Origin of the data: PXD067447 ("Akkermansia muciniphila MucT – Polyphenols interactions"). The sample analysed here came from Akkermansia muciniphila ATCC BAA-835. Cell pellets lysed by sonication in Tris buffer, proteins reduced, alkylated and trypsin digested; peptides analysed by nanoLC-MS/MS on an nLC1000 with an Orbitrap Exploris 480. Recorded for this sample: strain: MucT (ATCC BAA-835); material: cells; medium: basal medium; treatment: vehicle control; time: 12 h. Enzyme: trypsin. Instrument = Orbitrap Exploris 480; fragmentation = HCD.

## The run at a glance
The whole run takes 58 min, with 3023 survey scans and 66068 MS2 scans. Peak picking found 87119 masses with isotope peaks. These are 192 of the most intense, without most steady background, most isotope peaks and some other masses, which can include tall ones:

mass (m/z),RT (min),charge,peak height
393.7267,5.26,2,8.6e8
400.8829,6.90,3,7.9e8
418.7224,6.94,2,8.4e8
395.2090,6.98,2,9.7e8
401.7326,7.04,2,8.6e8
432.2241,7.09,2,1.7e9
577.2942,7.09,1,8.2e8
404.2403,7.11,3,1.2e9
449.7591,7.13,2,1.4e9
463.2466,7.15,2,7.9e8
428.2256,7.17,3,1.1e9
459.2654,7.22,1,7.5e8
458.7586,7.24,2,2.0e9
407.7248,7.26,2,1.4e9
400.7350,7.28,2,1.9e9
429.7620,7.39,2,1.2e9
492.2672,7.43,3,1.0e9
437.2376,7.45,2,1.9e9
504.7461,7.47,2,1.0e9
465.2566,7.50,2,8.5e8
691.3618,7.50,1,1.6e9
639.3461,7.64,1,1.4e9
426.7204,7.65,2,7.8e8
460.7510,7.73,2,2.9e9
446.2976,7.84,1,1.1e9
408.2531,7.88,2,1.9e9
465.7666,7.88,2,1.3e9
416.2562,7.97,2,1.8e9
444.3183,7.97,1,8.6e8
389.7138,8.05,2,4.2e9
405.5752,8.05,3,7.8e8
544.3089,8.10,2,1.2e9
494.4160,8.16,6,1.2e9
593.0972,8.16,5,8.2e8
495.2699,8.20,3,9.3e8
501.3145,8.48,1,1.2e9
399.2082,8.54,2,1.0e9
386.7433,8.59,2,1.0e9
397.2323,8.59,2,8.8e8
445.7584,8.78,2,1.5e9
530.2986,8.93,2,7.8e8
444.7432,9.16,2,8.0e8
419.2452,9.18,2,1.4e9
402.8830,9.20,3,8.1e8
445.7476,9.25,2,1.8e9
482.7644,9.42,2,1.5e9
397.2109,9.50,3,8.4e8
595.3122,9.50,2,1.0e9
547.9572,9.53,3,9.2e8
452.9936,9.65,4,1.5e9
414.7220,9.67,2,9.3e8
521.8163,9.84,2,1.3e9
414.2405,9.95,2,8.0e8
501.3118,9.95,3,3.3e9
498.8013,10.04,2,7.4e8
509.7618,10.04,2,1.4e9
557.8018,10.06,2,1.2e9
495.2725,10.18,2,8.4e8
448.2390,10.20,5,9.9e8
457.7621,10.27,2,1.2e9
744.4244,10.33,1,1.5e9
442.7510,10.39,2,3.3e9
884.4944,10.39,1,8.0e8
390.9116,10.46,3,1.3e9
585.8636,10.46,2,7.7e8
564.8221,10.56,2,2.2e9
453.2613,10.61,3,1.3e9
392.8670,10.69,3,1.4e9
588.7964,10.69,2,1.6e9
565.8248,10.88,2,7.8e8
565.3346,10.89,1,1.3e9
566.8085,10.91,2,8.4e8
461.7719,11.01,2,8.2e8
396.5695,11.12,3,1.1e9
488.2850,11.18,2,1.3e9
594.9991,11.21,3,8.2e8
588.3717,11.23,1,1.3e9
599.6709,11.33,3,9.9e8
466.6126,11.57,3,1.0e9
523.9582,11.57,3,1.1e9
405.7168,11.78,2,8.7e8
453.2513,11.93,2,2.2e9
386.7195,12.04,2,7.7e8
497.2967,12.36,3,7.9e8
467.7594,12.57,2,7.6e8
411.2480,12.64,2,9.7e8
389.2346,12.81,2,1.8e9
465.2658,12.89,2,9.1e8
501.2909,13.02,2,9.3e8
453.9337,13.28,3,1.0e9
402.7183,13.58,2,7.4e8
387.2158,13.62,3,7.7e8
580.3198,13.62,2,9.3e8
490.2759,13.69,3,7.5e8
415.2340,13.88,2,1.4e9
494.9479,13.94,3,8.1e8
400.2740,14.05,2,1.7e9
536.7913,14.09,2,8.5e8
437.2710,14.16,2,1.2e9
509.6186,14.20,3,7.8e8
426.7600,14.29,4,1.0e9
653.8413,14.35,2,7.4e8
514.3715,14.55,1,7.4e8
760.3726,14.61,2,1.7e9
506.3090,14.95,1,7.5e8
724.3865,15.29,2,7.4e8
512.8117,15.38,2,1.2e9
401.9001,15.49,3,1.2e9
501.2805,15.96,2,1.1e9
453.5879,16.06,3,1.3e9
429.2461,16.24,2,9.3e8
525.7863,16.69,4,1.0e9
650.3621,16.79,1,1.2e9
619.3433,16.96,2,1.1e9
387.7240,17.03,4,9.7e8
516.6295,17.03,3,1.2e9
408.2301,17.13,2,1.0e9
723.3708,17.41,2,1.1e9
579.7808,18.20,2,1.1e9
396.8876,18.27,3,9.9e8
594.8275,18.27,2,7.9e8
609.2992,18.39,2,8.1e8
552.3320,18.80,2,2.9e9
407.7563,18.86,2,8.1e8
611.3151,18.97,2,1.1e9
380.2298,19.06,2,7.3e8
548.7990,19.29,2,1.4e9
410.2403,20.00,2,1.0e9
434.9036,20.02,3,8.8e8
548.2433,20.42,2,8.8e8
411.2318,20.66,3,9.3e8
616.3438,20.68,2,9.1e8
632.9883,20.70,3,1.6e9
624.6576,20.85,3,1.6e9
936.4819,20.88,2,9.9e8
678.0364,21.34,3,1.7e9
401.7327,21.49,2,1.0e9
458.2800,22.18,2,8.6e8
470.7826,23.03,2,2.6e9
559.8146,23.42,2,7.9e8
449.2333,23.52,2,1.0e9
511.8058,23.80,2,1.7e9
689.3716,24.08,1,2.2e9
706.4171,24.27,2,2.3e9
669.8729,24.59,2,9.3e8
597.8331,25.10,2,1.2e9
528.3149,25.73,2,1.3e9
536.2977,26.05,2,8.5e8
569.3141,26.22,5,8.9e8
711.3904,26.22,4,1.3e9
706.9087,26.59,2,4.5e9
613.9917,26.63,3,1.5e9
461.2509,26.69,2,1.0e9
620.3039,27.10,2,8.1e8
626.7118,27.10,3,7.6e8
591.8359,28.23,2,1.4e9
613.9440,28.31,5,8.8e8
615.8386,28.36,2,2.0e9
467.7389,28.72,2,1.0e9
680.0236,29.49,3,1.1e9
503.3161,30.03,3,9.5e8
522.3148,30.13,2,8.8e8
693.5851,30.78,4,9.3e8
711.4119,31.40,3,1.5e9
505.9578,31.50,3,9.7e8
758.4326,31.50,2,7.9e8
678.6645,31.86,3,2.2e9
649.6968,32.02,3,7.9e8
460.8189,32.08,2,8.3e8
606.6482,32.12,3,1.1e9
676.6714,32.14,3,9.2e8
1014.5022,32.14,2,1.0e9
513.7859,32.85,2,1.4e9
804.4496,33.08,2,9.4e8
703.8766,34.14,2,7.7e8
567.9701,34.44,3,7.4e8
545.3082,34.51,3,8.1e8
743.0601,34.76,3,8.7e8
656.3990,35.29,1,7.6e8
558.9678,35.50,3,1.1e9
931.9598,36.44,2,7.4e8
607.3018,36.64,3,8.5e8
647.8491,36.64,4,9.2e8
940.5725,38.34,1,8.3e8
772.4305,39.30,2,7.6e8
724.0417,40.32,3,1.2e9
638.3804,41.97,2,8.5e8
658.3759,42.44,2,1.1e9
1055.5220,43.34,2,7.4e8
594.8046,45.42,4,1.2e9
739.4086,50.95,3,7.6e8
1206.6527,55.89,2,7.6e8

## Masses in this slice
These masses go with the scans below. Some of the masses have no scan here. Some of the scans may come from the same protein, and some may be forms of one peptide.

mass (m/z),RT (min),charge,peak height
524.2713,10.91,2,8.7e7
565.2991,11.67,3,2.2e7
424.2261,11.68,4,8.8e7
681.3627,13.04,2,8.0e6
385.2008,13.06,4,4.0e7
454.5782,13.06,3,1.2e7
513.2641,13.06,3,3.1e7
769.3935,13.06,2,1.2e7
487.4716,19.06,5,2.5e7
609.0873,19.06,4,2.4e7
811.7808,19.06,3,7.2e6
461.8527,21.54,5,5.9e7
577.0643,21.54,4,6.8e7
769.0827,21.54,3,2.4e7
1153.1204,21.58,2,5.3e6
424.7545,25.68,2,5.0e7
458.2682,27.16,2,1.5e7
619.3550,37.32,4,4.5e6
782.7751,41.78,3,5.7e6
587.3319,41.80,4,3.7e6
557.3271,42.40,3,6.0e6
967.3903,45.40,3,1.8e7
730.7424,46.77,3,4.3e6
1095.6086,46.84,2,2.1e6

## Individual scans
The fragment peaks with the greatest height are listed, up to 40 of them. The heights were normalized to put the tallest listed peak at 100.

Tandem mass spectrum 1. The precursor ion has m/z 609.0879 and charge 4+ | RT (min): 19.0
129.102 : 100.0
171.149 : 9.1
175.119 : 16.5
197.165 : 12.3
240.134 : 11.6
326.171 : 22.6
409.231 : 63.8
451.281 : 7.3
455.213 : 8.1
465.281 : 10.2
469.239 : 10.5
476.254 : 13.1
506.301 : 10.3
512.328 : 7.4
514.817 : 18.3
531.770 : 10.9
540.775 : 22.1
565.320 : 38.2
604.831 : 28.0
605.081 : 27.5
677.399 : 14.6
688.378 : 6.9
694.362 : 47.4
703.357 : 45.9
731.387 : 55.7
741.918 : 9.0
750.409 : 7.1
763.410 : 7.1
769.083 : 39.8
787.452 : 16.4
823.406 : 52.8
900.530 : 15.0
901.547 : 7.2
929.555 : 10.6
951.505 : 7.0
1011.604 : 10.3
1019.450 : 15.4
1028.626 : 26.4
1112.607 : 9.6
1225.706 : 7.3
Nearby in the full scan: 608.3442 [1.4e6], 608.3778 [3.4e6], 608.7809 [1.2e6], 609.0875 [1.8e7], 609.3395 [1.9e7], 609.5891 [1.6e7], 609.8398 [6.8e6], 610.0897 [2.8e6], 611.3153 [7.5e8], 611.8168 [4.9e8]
Rank 1: KIASRPYIVPLDEKEEGVPHR
Assignment confidence: confident
Runners-up: none close
Peak identities:
mz,ion
175.12,y_1 +R
409.23,y_3 +PH
565.32,y_5 +GV
694.36,y_6 +E
823.41,y_7 +E
951.51,y_8 +K
476.25,y_8++
540.78,y_9++ +E
703.36,y_12++ +PLD
469.24,y_12+++
731.39,y_19+++
769.08,y_20+++ +I
929.56,b_8
465.28,b_8++
1028.63,b_9 +V
514.82,b_9++
677.40,b_12++ +PLD
741.92,b_13++ +E
531.77,y_9-H2O++
1011.60,b_9-NH3
506.30,b_9-NH3++
604.83,precursor-NH3++++
326.17,int PLD
455.21,int PLDE
605.08,precursor-NH3++++ iso1

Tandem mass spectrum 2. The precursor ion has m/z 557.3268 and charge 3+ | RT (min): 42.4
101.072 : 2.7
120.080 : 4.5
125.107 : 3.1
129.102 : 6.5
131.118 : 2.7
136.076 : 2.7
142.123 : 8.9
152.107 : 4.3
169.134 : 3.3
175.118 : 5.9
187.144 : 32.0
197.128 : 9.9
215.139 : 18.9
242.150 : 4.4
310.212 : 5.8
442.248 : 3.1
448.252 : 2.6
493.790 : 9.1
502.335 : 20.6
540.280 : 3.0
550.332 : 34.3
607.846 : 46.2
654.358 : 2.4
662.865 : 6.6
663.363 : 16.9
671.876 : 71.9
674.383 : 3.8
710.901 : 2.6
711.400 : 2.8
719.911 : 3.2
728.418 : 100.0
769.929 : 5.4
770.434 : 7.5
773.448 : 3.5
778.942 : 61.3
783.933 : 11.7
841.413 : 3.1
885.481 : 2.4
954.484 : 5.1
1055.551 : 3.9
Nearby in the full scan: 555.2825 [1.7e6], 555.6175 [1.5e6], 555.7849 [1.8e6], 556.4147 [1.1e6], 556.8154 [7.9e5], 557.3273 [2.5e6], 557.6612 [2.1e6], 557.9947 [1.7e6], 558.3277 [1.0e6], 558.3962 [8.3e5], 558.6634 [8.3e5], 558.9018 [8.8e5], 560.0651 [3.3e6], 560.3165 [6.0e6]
Rank 1: LTLQDLGRVGDLLTR
Assignment confidence: confident
Runners-up: none close
Peak identities:
mz,ion
175.12,y_1 +R
502.34,y_4 +LLT
674.38,y_6 +GD
773.45,y_7 +V
493.79,y_9++ +GR
550.33,y_10++ +L
607.85,y_11++ +D
671.88,y_12++ +Q
448.25,y_12+++
728.42,y_13++ +L
778.94,y_14++ +T
215.14,b_2 +LT
662.87,y_12-H2O++
663.36,y_12-NH3++
769.93,y_14-H2O++
770.43,y_14-NH3++
197.13,b_2-H2O
310.21,b_3-H2O
187.14,a_2
242.15,int LQ
101.07,Q immonium

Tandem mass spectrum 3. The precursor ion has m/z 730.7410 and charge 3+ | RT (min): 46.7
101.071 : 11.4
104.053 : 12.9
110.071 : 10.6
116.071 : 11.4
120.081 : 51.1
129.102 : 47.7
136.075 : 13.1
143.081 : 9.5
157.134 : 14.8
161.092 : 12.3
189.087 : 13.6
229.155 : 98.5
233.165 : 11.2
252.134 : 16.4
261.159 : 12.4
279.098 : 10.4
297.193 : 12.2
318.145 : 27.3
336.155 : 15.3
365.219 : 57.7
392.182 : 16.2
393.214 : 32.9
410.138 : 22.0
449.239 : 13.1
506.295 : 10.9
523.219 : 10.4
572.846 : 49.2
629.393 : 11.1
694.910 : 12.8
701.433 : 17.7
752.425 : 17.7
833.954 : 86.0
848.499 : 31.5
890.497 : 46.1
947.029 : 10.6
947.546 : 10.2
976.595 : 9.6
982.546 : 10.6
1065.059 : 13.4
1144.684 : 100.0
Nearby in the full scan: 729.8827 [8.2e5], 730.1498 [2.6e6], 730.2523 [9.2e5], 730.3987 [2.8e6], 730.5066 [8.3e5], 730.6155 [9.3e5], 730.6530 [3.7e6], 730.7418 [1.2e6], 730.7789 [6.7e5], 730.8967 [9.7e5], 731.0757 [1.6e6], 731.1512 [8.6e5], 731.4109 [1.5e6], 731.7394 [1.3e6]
Rank 1: EPALIYDMLPAKFTALQLR
Assignment confidence: confident
Runners-up: none close
Peak identities:
mz,ion
701.43,y_6
848.50,y_7 +F
976.60,y_8 +K
1144.68,y_10 +PA
572.85,y_10++
629.39,y_11++ +L
694.91,y_12++ +M
752.43,y_13++ +D
833.95,y_14++ +Y
890.50,y_15++ +I
947.03,y_16++ +L
982.55,y_17++ +A
393.21,b_4-H2O
506.30,b_5-H2O
279.10,int YD
297.19,int PAK
392.18,int IYD
410.14,int YDM
523.22,int IYDM
101.07,Q immonium
104.05,M immonium
120.08,F immonium
136.08,Y immonium

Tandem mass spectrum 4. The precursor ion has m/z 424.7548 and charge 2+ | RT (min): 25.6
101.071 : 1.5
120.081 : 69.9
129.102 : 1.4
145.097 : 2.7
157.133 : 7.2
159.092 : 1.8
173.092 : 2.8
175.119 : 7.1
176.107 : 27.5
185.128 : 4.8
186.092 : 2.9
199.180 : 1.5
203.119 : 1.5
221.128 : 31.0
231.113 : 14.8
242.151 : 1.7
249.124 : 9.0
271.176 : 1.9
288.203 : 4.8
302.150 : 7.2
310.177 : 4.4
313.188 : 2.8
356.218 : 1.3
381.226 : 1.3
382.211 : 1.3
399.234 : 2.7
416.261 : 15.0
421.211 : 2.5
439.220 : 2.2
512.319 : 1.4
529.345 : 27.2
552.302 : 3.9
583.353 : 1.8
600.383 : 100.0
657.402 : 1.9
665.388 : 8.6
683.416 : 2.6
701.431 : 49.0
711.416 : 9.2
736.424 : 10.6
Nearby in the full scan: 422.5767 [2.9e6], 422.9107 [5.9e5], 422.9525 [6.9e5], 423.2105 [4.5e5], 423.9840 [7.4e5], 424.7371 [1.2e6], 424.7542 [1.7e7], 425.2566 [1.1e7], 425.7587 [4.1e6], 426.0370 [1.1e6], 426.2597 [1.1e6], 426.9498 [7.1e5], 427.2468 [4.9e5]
Rank 1: FTALQLR
Assignment confidence: confident
Runners-up: none close
Peak identities:
mz,ion
175.12,y_1 +R
288.20,y_2 +L
416.26,y_3 +Q
529.35,y_4 +L
600.38,y_5 +A
701.43,y_6 +T
249.12,b_2 +FT
271.18,y_2-NH3
399.23,y_3-NH3
512.32,y_4-NH3
583.35,y_5-NH3
683.42,y_6-H2O
231.11,b_2-H2O
302.15,b_3-H2O
221.13,a_2
145.10,int TA-CO
157.13,int AL-CO
173.09,int TA
185.13,int AL
242.15,int LQ
313.19,int ALQ
101.07,Q immonium
120.08,F immonium

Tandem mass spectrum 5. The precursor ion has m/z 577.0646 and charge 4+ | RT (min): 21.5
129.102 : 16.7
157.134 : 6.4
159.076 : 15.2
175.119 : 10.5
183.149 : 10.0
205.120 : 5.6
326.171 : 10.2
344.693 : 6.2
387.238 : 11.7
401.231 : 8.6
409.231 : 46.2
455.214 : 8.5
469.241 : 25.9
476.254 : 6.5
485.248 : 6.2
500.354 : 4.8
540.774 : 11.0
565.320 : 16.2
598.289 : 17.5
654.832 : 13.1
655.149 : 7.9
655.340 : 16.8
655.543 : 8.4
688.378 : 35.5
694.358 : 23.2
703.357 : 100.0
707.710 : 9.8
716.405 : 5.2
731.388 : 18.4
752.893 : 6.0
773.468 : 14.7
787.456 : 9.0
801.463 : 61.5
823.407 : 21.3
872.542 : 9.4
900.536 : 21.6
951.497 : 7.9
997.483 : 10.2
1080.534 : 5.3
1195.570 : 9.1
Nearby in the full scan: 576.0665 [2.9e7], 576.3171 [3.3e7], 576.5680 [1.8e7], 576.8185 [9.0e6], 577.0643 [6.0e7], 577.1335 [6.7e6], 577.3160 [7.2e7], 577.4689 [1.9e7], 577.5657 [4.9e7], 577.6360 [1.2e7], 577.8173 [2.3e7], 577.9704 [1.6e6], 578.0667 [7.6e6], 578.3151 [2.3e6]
Compared with scan 1, this peptide measures about 128.09 Da lighter. The peaks in common include that scan's y_6, y_7, y_8, y_8++, y_9++, y_12++, y_12+++ and y_19+++. Moved by the same mass, divided by the ion's charge: that scan's b_8 to 801.46 (b_7 here), b_8++ to 401.23 (b_7++ here), b_9 to 900.54 (b_8 here).
Rank 1: IASRPYIVPLDEKEEGVPHR
Assignment confidence: confident
Runners-up: none close
Peak identities:
mz,ion
175.12,y_1 +R
409.23,y_3 +PH
205.12,y_3++
565.32,y_5 +GV
694.36,y_6 +E
823.41,y_7 +E
951.50,y_8 +K
476.25,y_8++
540.77,y_9++ +E
1195.57,y_10 +D
598.29,y_10++
654.83,y_11++ +L
703.36,y_12++ +P
469.24,y_12+++
752.89,y_13++ +V
707.71,y_18+++
731.39,y_19+++ +A
688.38,b_6
344.69,b_6++
801.46,b_7 +I
401.23,b_7++
900.54,b_8 +V
157.13,a_2
773.47,a_7
872.54,a_8
159.08,int AS
326.17,int PLD
455.21,int PLDE
655.34,y_11++ iso1

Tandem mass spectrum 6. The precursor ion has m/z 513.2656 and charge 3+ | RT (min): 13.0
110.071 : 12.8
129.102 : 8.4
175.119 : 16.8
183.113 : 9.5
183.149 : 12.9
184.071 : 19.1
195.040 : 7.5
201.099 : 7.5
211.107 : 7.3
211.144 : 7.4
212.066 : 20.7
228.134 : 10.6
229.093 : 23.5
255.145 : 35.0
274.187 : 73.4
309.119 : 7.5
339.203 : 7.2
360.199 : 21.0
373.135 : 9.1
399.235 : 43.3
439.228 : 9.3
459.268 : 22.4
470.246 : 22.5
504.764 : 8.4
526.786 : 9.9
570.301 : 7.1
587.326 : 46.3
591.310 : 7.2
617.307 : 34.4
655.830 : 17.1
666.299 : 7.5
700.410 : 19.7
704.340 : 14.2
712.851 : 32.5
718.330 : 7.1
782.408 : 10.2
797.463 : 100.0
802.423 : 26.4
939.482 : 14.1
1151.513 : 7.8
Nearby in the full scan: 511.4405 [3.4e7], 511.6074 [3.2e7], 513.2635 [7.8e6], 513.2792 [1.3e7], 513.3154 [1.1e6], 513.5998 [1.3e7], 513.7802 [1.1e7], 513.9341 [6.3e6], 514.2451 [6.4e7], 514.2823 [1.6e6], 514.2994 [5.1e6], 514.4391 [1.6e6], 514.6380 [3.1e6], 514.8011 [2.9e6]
Rank 1: LNEEIHGKPMDVR
Assignment confidence: confident
Runners-up: none close
Peak identities:
mz,ion
175.12,y_1 +R
274.19,y_2 +V
617.31,y_5 +PMD
802.42,y_7 +GK
939.48,y_8 +H
470.25,y_8++
526.79,y_9++ +I
591.31,y_10++ +E
655.83,y_11++ +E
712.85,y_12++ +N
228.13,b_2 +LN
704.34,y_12-NH3++
211.11,b_2-NH3
373.14,int NEE
110.07,H immonium
Probable second peptide in the scan: NNPIQVGQR (2+, m/z 513.28): b_2 229.09, y_3 360.20, b_4 439.23, y_4 459.27, y_5 587.33, y_6 700.41, y_7 797.46

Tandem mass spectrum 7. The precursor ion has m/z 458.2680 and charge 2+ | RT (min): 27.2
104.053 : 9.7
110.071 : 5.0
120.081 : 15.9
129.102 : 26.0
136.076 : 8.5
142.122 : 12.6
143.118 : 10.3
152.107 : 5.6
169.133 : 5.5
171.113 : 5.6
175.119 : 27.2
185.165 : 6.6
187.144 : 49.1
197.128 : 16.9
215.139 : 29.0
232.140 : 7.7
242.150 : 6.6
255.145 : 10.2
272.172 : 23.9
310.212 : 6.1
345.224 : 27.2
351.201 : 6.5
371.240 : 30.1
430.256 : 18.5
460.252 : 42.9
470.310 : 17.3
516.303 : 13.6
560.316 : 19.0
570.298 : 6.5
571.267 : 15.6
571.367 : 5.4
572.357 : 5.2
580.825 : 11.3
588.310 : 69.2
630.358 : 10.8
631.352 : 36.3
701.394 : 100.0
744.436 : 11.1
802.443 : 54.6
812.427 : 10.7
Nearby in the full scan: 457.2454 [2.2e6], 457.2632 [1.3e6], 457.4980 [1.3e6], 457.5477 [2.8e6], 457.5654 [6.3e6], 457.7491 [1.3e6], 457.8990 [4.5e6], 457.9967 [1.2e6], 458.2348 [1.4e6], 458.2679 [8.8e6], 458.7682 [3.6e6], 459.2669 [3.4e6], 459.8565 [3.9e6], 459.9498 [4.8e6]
Relative to scan 2, the neutral mass is about 754.44 Da lighter. Recurring here: scan 2's b_2 and y_1. Shifted by that mass, divided by the ion's charge: scan 2's y_13++ to 351.20 (y_6++ here).
Rank 1: LTLQDLGR
Assignment confidence: confident
Runners-up: none close
Peak identities:
mz,ion
175.12,y_1 +R
232.14,y_2 +G
345.22,y_3 +L
460.25,y_4 +D
588.31,y_5 +Q
701.39,y_6 +L
351.20,y_6++
802.44,y_7 +T
215.14,b_2 +LT
570.30,y_5-H2O
197.13,b_2-H2O
310.21,b_3-H2O
187.14,a_2
143.12,int LG-CO
171.11,int LG
242.15,int LQ

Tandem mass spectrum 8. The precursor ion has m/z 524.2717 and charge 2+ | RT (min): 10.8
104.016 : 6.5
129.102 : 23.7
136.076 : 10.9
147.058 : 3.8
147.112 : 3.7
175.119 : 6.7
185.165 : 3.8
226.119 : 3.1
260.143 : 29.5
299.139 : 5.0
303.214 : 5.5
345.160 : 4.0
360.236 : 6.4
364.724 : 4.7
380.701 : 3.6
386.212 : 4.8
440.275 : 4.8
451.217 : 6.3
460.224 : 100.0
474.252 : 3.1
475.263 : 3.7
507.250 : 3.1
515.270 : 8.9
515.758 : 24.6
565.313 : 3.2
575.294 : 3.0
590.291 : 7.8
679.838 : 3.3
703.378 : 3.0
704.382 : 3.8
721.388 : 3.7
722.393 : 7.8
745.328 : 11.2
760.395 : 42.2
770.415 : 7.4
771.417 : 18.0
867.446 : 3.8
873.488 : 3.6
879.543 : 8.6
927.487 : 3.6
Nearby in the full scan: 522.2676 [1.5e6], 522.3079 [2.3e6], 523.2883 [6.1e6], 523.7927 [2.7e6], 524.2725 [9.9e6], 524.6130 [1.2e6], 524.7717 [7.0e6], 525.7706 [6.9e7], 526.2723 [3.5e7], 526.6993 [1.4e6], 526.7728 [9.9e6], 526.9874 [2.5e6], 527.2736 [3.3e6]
Rank 1: YYRFDRK
Assignment confidence: fairly confident
Runners-up: none close
Peak identities:
mz,ion
147.11,y_1 +K
303.21,y_2 +R
565.31,y_4 +FD
745.33,b_5
451.22,b_6++ +R
129.10,y_1-H2O
704.38,y_5-NH3
867.45,y_6-NH3
299.14,a_2
515.27,precursor-H2O++
515.76,precursor-NH3++
136.08,Y immonium

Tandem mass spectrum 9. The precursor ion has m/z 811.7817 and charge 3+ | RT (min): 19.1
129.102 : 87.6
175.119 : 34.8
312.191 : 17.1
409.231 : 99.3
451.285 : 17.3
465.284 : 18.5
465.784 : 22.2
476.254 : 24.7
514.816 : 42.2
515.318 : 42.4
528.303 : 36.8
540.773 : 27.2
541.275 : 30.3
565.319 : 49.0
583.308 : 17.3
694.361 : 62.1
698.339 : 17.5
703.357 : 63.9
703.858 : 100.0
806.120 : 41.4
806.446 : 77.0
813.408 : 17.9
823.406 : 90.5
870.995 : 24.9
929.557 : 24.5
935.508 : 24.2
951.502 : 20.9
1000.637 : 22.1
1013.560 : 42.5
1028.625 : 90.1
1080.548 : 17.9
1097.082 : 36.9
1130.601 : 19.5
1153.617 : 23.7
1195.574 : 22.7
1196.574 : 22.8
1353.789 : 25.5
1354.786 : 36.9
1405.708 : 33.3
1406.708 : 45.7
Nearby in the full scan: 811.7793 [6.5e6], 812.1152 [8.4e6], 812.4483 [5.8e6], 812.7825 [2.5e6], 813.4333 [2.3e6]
Same neutral mass as scan 1, at another charge and at about the same time. Shared peaks include scan 1's y_3, y_5, y_6, y_7, y_8, y_8++, y_9++ and y_12++.
Rank 1: KIASRPYIVPLDEKEEGVPHR
Assignment confidence: confident
Runners-up: none close
Peak identities:
mz,ion
175.12,y_1 +R
409.23,y_3 +PH
565.32,y_5 +GV
694.36,y_6 +E
823.41,y_7 +E
951.50,y_8 +K
476.25,y_8++
1080.55,y_9 +E
540.77,y_9++
1195.57,y_10 +D
1405.71,y_12 +PL
703.36,y_12++
929.56,b_8
465.28,b_8++
1028.63,b_9 +V
514.82,b_9++
1353.79,b_12 +PLD
1000.64,a_9
583.31,int PLDEK
515.32,b_9++ iso1
541.28,y_9++ iso1
703.86,y_12++ iso1
1196.57,y_10 iso1
1354.79,b_12 iso1
1406.71,y_12 iso1

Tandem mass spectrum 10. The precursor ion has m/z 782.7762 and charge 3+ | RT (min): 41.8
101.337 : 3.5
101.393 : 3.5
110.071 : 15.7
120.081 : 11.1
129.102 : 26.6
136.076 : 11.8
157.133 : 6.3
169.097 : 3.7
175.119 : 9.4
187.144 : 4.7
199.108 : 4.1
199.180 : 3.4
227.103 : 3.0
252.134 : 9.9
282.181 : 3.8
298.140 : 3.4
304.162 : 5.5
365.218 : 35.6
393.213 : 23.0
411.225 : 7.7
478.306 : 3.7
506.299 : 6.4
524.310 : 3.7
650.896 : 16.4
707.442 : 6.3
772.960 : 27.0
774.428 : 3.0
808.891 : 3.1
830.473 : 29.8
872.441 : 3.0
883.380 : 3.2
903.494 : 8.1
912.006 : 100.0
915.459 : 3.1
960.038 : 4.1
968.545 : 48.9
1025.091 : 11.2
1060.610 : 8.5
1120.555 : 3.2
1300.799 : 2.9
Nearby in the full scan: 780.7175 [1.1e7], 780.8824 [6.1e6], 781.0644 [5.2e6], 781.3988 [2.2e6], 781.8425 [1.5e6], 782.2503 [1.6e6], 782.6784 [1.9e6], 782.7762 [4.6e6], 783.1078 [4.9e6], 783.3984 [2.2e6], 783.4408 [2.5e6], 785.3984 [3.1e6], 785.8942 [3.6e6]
Against scan 3, this peptide measures about 156.11 Da heavier. Moved by the same mass, divided by the ion's charge: that scan's y_10 to 1300.80 (y_11 here), y_10++ to 650.90 (y_11++ here), y_11++ to 707.44 (y_12++ here), y_12++ to 772.96 (y_13++ here), y_13++ to 830.47 (y_14++ here).
Rank 1: EPALIYDMLPAKFTALQLRR
Assignment confidence: fairly confident
Runners-up: none close
Peak identities:
mz,ion
175.12,y_1 +R
1300.80,y_11
650.90,y_11++
707.44,y_12++ +L
772.96,y_13++ +M
830.47,y_14++ +D
912.01,y_15++ +Y
968.55,y_16++ +I
1025.09,y_17++ +L
1060.61,y_18++ +A
227.10,b_2 +EP
298.14,b_3 +A
411.23,b_4 +L
524.31,b_5 +I
903.49,y_15-NH3++
960.04,y_16-NH3++
393.21,b_4-H2O
506.30,b_5-H2O
199.11,a_2
169.10,int PA
282.18,int PAL
120.08,F immonium
136.08,Y immonium

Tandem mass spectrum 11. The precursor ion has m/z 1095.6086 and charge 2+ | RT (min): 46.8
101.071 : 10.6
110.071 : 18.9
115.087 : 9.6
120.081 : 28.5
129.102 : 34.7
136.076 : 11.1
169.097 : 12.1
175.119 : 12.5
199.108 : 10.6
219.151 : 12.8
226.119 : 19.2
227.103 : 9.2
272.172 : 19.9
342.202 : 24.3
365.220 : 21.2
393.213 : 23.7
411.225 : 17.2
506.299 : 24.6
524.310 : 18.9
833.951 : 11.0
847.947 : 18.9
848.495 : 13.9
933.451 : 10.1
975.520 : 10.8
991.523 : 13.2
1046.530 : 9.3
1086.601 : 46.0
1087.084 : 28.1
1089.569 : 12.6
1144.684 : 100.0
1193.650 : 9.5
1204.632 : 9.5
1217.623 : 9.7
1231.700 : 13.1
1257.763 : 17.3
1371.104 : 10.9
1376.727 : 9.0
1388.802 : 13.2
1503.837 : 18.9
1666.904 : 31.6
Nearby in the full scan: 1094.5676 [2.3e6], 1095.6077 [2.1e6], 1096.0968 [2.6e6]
The same neutral mass as scan 3, at another charge and at about the same time. Recurring here: that scan's y_7, y_10 and y_14++.
Rank 1: EPALIYDMLPAKFTALQLR
Assignment confidence: confident
Runners-up: none close
Peak identities:
mz,ion
175.12,y_1 +R
848.50,y_7
1144.68,y_10 +PAK
1257.76,y_11 +L
1388.80,y_12 +M
1503.84,y_13 +D
1666.90,y_14 +Y
833.95,y_14++
227.10,b_2 +EP
411.23,b_4 +AL
524.31,b_5 +I
933.45,b_8 +YDM
1046.53,b_9 +L
393.21,b_4-H2O
506.30,b_5-H2O
199.11,a_2
1086.60,precursor-H2O++
1087.08,precursor-NH3++
169.10,int PA
101.07,Q immonium
120.08,F immonium
136.08,Y immonium

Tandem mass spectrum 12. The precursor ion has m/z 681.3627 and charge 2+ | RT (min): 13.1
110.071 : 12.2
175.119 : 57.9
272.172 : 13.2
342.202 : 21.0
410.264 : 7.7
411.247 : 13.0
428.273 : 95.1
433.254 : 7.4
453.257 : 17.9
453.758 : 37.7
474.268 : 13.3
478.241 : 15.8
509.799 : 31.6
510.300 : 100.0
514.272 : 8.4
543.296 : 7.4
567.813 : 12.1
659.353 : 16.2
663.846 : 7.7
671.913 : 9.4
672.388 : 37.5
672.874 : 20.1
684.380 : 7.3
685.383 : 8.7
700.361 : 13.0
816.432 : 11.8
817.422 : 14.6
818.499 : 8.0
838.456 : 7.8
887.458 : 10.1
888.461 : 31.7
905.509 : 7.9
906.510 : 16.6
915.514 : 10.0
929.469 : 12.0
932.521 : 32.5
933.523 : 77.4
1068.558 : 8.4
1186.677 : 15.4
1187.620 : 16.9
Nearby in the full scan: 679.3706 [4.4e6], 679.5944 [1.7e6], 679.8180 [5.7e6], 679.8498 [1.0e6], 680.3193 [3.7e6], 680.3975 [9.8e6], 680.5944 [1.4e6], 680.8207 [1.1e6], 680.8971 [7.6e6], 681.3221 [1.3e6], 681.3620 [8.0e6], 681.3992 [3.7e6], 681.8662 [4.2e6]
Rank 1: LYRQTPEGIER
Assignment confidence: confident
Runners-up: none close
Peak identities:
mz,ion
175.12,y_1 +R
474.27,y_4 +GIE
700.36,y_6 +PE
929.47,y_8 +QT
543.30,y_9++ +R
433.25,b_3 +LYR
888.46,b_7
1187.62,b_10 +GIE
1068.56,y_9-NH3
Probable second peptide in the scan: ILDLPHKDPRR (2+, m/z 680.40): b_3 342.20, y_3 428.27, y_7 905.51, b_8 932.52

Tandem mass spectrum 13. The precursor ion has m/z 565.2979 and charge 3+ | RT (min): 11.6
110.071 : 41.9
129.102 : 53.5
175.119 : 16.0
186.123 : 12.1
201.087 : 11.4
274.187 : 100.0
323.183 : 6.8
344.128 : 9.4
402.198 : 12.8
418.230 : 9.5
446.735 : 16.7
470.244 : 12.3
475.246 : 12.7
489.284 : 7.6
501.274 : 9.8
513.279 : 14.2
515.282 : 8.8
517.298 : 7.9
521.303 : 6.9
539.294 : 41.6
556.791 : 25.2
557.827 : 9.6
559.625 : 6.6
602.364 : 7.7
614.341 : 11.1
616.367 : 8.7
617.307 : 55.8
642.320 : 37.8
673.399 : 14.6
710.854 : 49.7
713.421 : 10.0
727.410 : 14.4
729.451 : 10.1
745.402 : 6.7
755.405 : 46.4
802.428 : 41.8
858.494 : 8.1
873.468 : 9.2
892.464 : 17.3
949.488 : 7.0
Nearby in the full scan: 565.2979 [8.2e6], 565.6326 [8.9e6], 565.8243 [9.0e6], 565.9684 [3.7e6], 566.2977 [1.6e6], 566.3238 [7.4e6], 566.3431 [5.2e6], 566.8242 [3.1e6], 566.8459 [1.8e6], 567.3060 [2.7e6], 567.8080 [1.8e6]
Compared with scan 6, the neutral mass is about 156.10 Da heavier. Recurring here: scan 6's y_1, y_2, y_5, y_7 and y_8++.
Rank 1: RLNEEIHGKPMDVR
Assignment confidence: confident
Runners-up: none close
Peak identities:
mz,ion
175.12,y_1 +R
274.19,y_2 +V
617.31,y_5 +PMD
745.40,y_6 +K
802.43,y_7 +G
470.24,y_8++ +H
513.28,b_4
642.32,b_5 +E
755.41,b_6 +I
892.46,b_7 +H
446.74,b_7++
949.49,b_8 +G
475.25,b_8++
539.29,b_9++ +K
710.85,b_12++ +PMD
727.41,a_6
559.63,precursor-NH3+++
186.12,int GK
323.18,int HGK
344.13,int PMD
110.07,H immonium
Probable second peptide in the scan: SGKEIVVKAEA (2+, m/z 565.82): b_4 402.20, y_4 418.23, b_5 515.28, y_5 517.30, y_6 616.37, b_7 713.42, y_7 729.45, y_8 858.49

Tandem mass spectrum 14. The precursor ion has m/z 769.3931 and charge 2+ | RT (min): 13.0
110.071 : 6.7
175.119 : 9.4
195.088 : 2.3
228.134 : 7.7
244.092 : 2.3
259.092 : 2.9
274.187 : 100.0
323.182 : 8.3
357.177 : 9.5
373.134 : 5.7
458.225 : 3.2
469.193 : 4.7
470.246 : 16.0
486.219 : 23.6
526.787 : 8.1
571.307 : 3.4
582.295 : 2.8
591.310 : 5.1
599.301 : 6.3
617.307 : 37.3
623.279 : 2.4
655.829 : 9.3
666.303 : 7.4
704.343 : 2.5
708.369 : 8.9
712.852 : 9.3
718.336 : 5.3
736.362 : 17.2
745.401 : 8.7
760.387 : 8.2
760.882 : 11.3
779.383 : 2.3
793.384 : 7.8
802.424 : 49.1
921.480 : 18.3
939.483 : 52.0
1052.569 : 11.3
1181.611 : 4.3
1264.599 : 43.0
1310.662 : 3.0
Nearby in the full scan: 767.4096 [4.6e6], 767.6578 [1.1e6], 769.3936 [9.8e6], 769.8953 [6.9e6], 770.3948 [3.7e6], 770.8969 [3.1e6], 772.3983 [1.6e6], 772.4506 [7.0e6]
The same neutral mass as scan 6, at another charge and at about the same time. Shared peaks include that scan's y_5, y_7, y_8, y_8++, y_9++, y_10++, y_11++ and y_12++.
Rank 1: LNEEIHGKPMDVR
Assignment confidence: confident
Runners-up: none close
Peak identities:
mz,ion
175.12,y_1 +R
274.19,y_2 +V
617.31,y_5 +PMD
745.40,y_6 +K
802.42,y_7 +G
939.48,y_8 +H
470.25,y_8++
1052.57,y_9 +I
526.79,y_9++
1181.61,y_10 +E
591.31,y_10++
1310.66,y_11 +E
655.83,y_11++
712.85,y_12++ +N
228.13,b_2 +LN
357.18,b_3 +E
486.22,b_4 +E
599.30,b_5 +I
736.36,b_6 +H
793.38,b_7 +G
921.48,b_8 +K
1264.60,b_11 +PMD
704.34,y_12-NH3++
469.19,b_4-NH3
458.23,a_4
571.31,a_5
708.37,a_6
760.39,precursor-H2O++
760.88,precursor-NH3++
195.09,int HG
244.09,int NE
259.09,int EE
323.18,int HGK
373.13,int NEE
110.07,H immonium

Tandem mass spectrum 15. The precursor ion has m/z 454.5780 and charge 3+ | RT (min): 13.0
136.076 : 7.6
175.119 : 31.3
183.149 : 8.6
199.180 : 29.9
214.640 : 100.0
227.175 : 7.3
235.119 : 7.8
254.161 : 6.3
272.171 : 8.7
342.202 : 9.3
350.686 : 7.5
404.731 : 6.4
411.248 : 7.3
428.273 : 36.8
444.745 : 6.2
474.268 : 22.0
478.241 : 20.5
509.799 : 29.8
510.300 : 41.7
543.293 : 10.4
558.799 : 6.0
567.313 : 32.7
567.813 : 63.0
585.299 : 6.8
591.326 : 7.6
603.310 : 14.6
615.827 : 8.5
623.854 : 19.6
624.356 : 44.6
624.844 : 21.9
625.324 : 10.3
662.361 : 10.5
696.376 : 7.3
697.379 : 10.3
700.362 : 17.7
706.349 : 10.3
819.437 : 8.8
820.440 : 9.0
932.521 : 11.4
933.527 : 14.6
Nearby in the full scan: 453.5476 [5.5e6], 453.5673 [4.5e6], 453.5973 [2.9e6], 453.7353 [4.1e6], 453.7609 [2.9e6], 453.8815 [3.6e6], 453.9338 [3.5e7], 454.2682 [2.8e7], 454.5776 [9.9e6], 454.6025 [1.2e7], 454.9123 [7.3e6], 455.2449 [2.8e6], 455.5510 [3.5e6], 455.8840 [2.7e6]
Same neutral mass as scan 12, in a different charge state and at about the same time. Shared peaks include scan 12's y_1, y_4, y_6 and y_9++.
Rank 1: LYRQTPEGIER
Assignment confidence: confident
Runners-up: none close
Peak identities:
mz,ion
175.12,y_1 +R
474.27,y_4 +GIE
603.31,y_5 +E
700.36,y_6 +P
350.69,y_6++
543.29,y_9++ +RQT
662.36,b_5
585.30,y_5-H2O
136.08,Y immonium

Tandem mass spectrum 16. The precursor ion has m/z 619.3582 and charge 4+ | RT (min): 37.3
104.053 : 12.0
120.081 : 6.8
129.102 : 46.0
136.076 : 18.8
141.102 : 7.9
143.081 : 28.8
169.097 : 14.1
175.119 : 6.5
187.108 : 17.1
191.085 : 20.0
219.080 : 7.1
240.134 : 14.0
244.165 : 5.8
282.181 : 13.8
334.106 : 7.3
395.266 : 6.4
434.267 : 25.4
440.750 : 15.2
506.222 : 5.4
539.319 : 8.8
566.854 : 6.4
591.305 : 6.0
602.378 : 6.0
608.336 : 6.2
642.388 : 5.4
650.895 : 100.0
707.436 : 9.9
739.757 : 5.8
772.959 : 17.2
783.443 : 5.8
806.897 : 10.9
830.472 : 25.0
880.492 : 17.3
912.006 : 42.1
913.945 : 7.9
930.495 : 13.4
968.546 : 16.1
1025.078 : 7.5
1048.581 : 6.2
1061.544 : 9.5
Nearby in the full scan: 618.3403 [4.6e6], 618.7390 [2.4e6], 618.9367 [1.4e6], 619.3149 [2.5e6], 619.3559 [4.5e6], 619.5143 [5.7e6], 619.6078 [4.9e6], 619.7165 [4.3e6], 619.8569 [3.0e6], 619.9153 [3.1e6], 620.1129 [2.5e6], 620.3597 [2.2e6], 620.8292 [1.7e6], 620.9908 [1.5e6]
Relative to scan 10, the neutral mass is about 128.10 Da heavier. The peaks in common include scan 10's y_1, y_11++, y_12++, y_13++, y_14++, y_15++, y_16++ and y_17++. Moved by the same mass: that scan's b_4 to 539.32 (b_5 here).
Rank 1: KEPALIYDMLPAKFTALQLRR
Assignment confidence: confident
Runners-up: none close
Peak identities:
mz,ion
175.12,y_1 +R
566.85,y_9++
650.90,y_11++ +PA
434.27,y_11+++
707.44,y_12++ +L
772.96,y_13++ +M
830.47,y_14++ +D
912.01,y_15++ +Y
608.34,y_15+++
968.55,y_16++ +I
1025.08,y_17++ +L
739.76,y_19+++ +PA
539.32,b_5
930.50,b_8 +IYD
1061.54,b_9 +M
642.39,y_11-NH3++
240.13,b_2-H2O
169.10,b_3-H2O++
282.18,int PAL
395.27,int PALI
104.05,M immonium
120.08,F immonium
136.08,Y immonium
Probable second peptide in the scan: SMDVTGYSTKIAGEVKDFDPAPYFKTPK (5+, m/z 619.31): b_2 219.08, y_2 244.17, b_3 334.11, y_6 783.44, y_7 880.49, y_9 1048.58

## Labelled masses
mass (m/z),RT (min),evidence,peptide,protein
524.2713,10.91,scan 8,YYRFDRK,NUDIX hydrolase (B2UMR4)
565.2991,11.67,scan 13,RLNEEIHGKPMDVR,NUDIX hydrolase (B2UMR4)
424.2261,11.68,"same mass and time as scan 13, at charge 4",RLNEEIHGKPMDVR,NUDIX hydrolase (B2UMR4)
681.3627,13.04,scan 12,LYRQTPEGIER,Magnesium transport protein CorA (B2URE4)
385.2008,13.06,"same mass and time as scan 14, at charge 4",LNEEIHGKPMDVR,NUDIX hydrolase (B2UMR4)
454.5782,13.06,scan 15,LYRQTPEGIER,Magnesium transport protein CorA (B2URE4)
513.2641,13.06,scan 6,LNEEIHGKPMDVR,NUDIX hydrolase (B2UMR4)
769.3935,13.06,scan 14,LNEEIHGKPMDVR,NUDIX hydrolase (B2UMR4)
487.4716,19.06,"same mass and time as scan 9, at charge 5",KIASRPYIVPLDEKEEGVPHR,NUDIX hydrolase (B2UMR4)
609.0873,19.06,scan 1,KIASRPYIVPLDEKEEGVPHR,NUDIX hydrolase (B2UMR4)
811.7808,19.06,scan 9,KIASRPYIVPLDEKEEGVPHR,NUDIX hydrolase (B2UMR4)
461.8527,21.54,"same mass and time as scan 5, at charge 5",IASRPYIVPLDEKEEGVPHR,NUDIX hydrolase (B2UMR4)
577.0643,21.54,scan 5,IASRPYIVPLDEKEEGVPHR,NUDIX hydrolase (B2UMR4)
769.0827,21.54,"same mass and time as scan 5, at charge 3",IASRPYIVPLDEKEEGVPHR,NUDIX hydrolase (B2UMR4)
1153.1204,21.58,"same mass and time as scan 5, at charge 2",IASRPYIVPLDEKEEGVPHR,NUDIX hydrolase (B2UMR4)
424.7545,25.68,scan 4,FTALQLR,NUDIX hydrolase (B2UMR4)
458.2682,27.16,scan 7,LTLQDLGR,Magnesium transport protein CorA (B2URE4)
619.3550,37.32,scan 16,KEPALIYDMLPAKFTALQLRR,NUDIX hydrolase (B2UMR4)
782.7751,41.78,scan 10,EPALIYDMLPAKFTALQLRR,NUDIX hydrolase (B2UMR4)
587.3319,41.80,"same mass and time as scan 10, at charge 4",EPALIYDMLPAKFTALQLRR,NUDIX hydrolase (B2UMR4)
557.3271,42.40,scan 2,LTLQDLGRVGDLLTR,Magnesium transport protein CorA (B2URE4)
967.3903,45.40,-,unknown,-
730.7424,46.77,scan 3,EPALIYDMLPAKFTALQLR,NUDIX hydrolase (B2UMR4)
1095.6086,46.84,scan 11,EPALIYDMLPAKFTALQLR,NUDIX hydrolase (B2UMR4)

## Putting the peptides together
- Scans 1, 3, 4, 5, 6, 8, 9, 10, 11, 13, 14 and 16: 9 peptides of NUDIX hydrolase (Amuc_0278, B2UMR4). These scans cover residues 163-196, 201-221 and 225-231 of its 240 residues.
- Scans 2, 7, 12 and 15: 3 peptides of Magnesium transport protein CorA (Amuc_1204, B2URE4). These scans cover residues 4-14 and 184-198 of its 330 residues.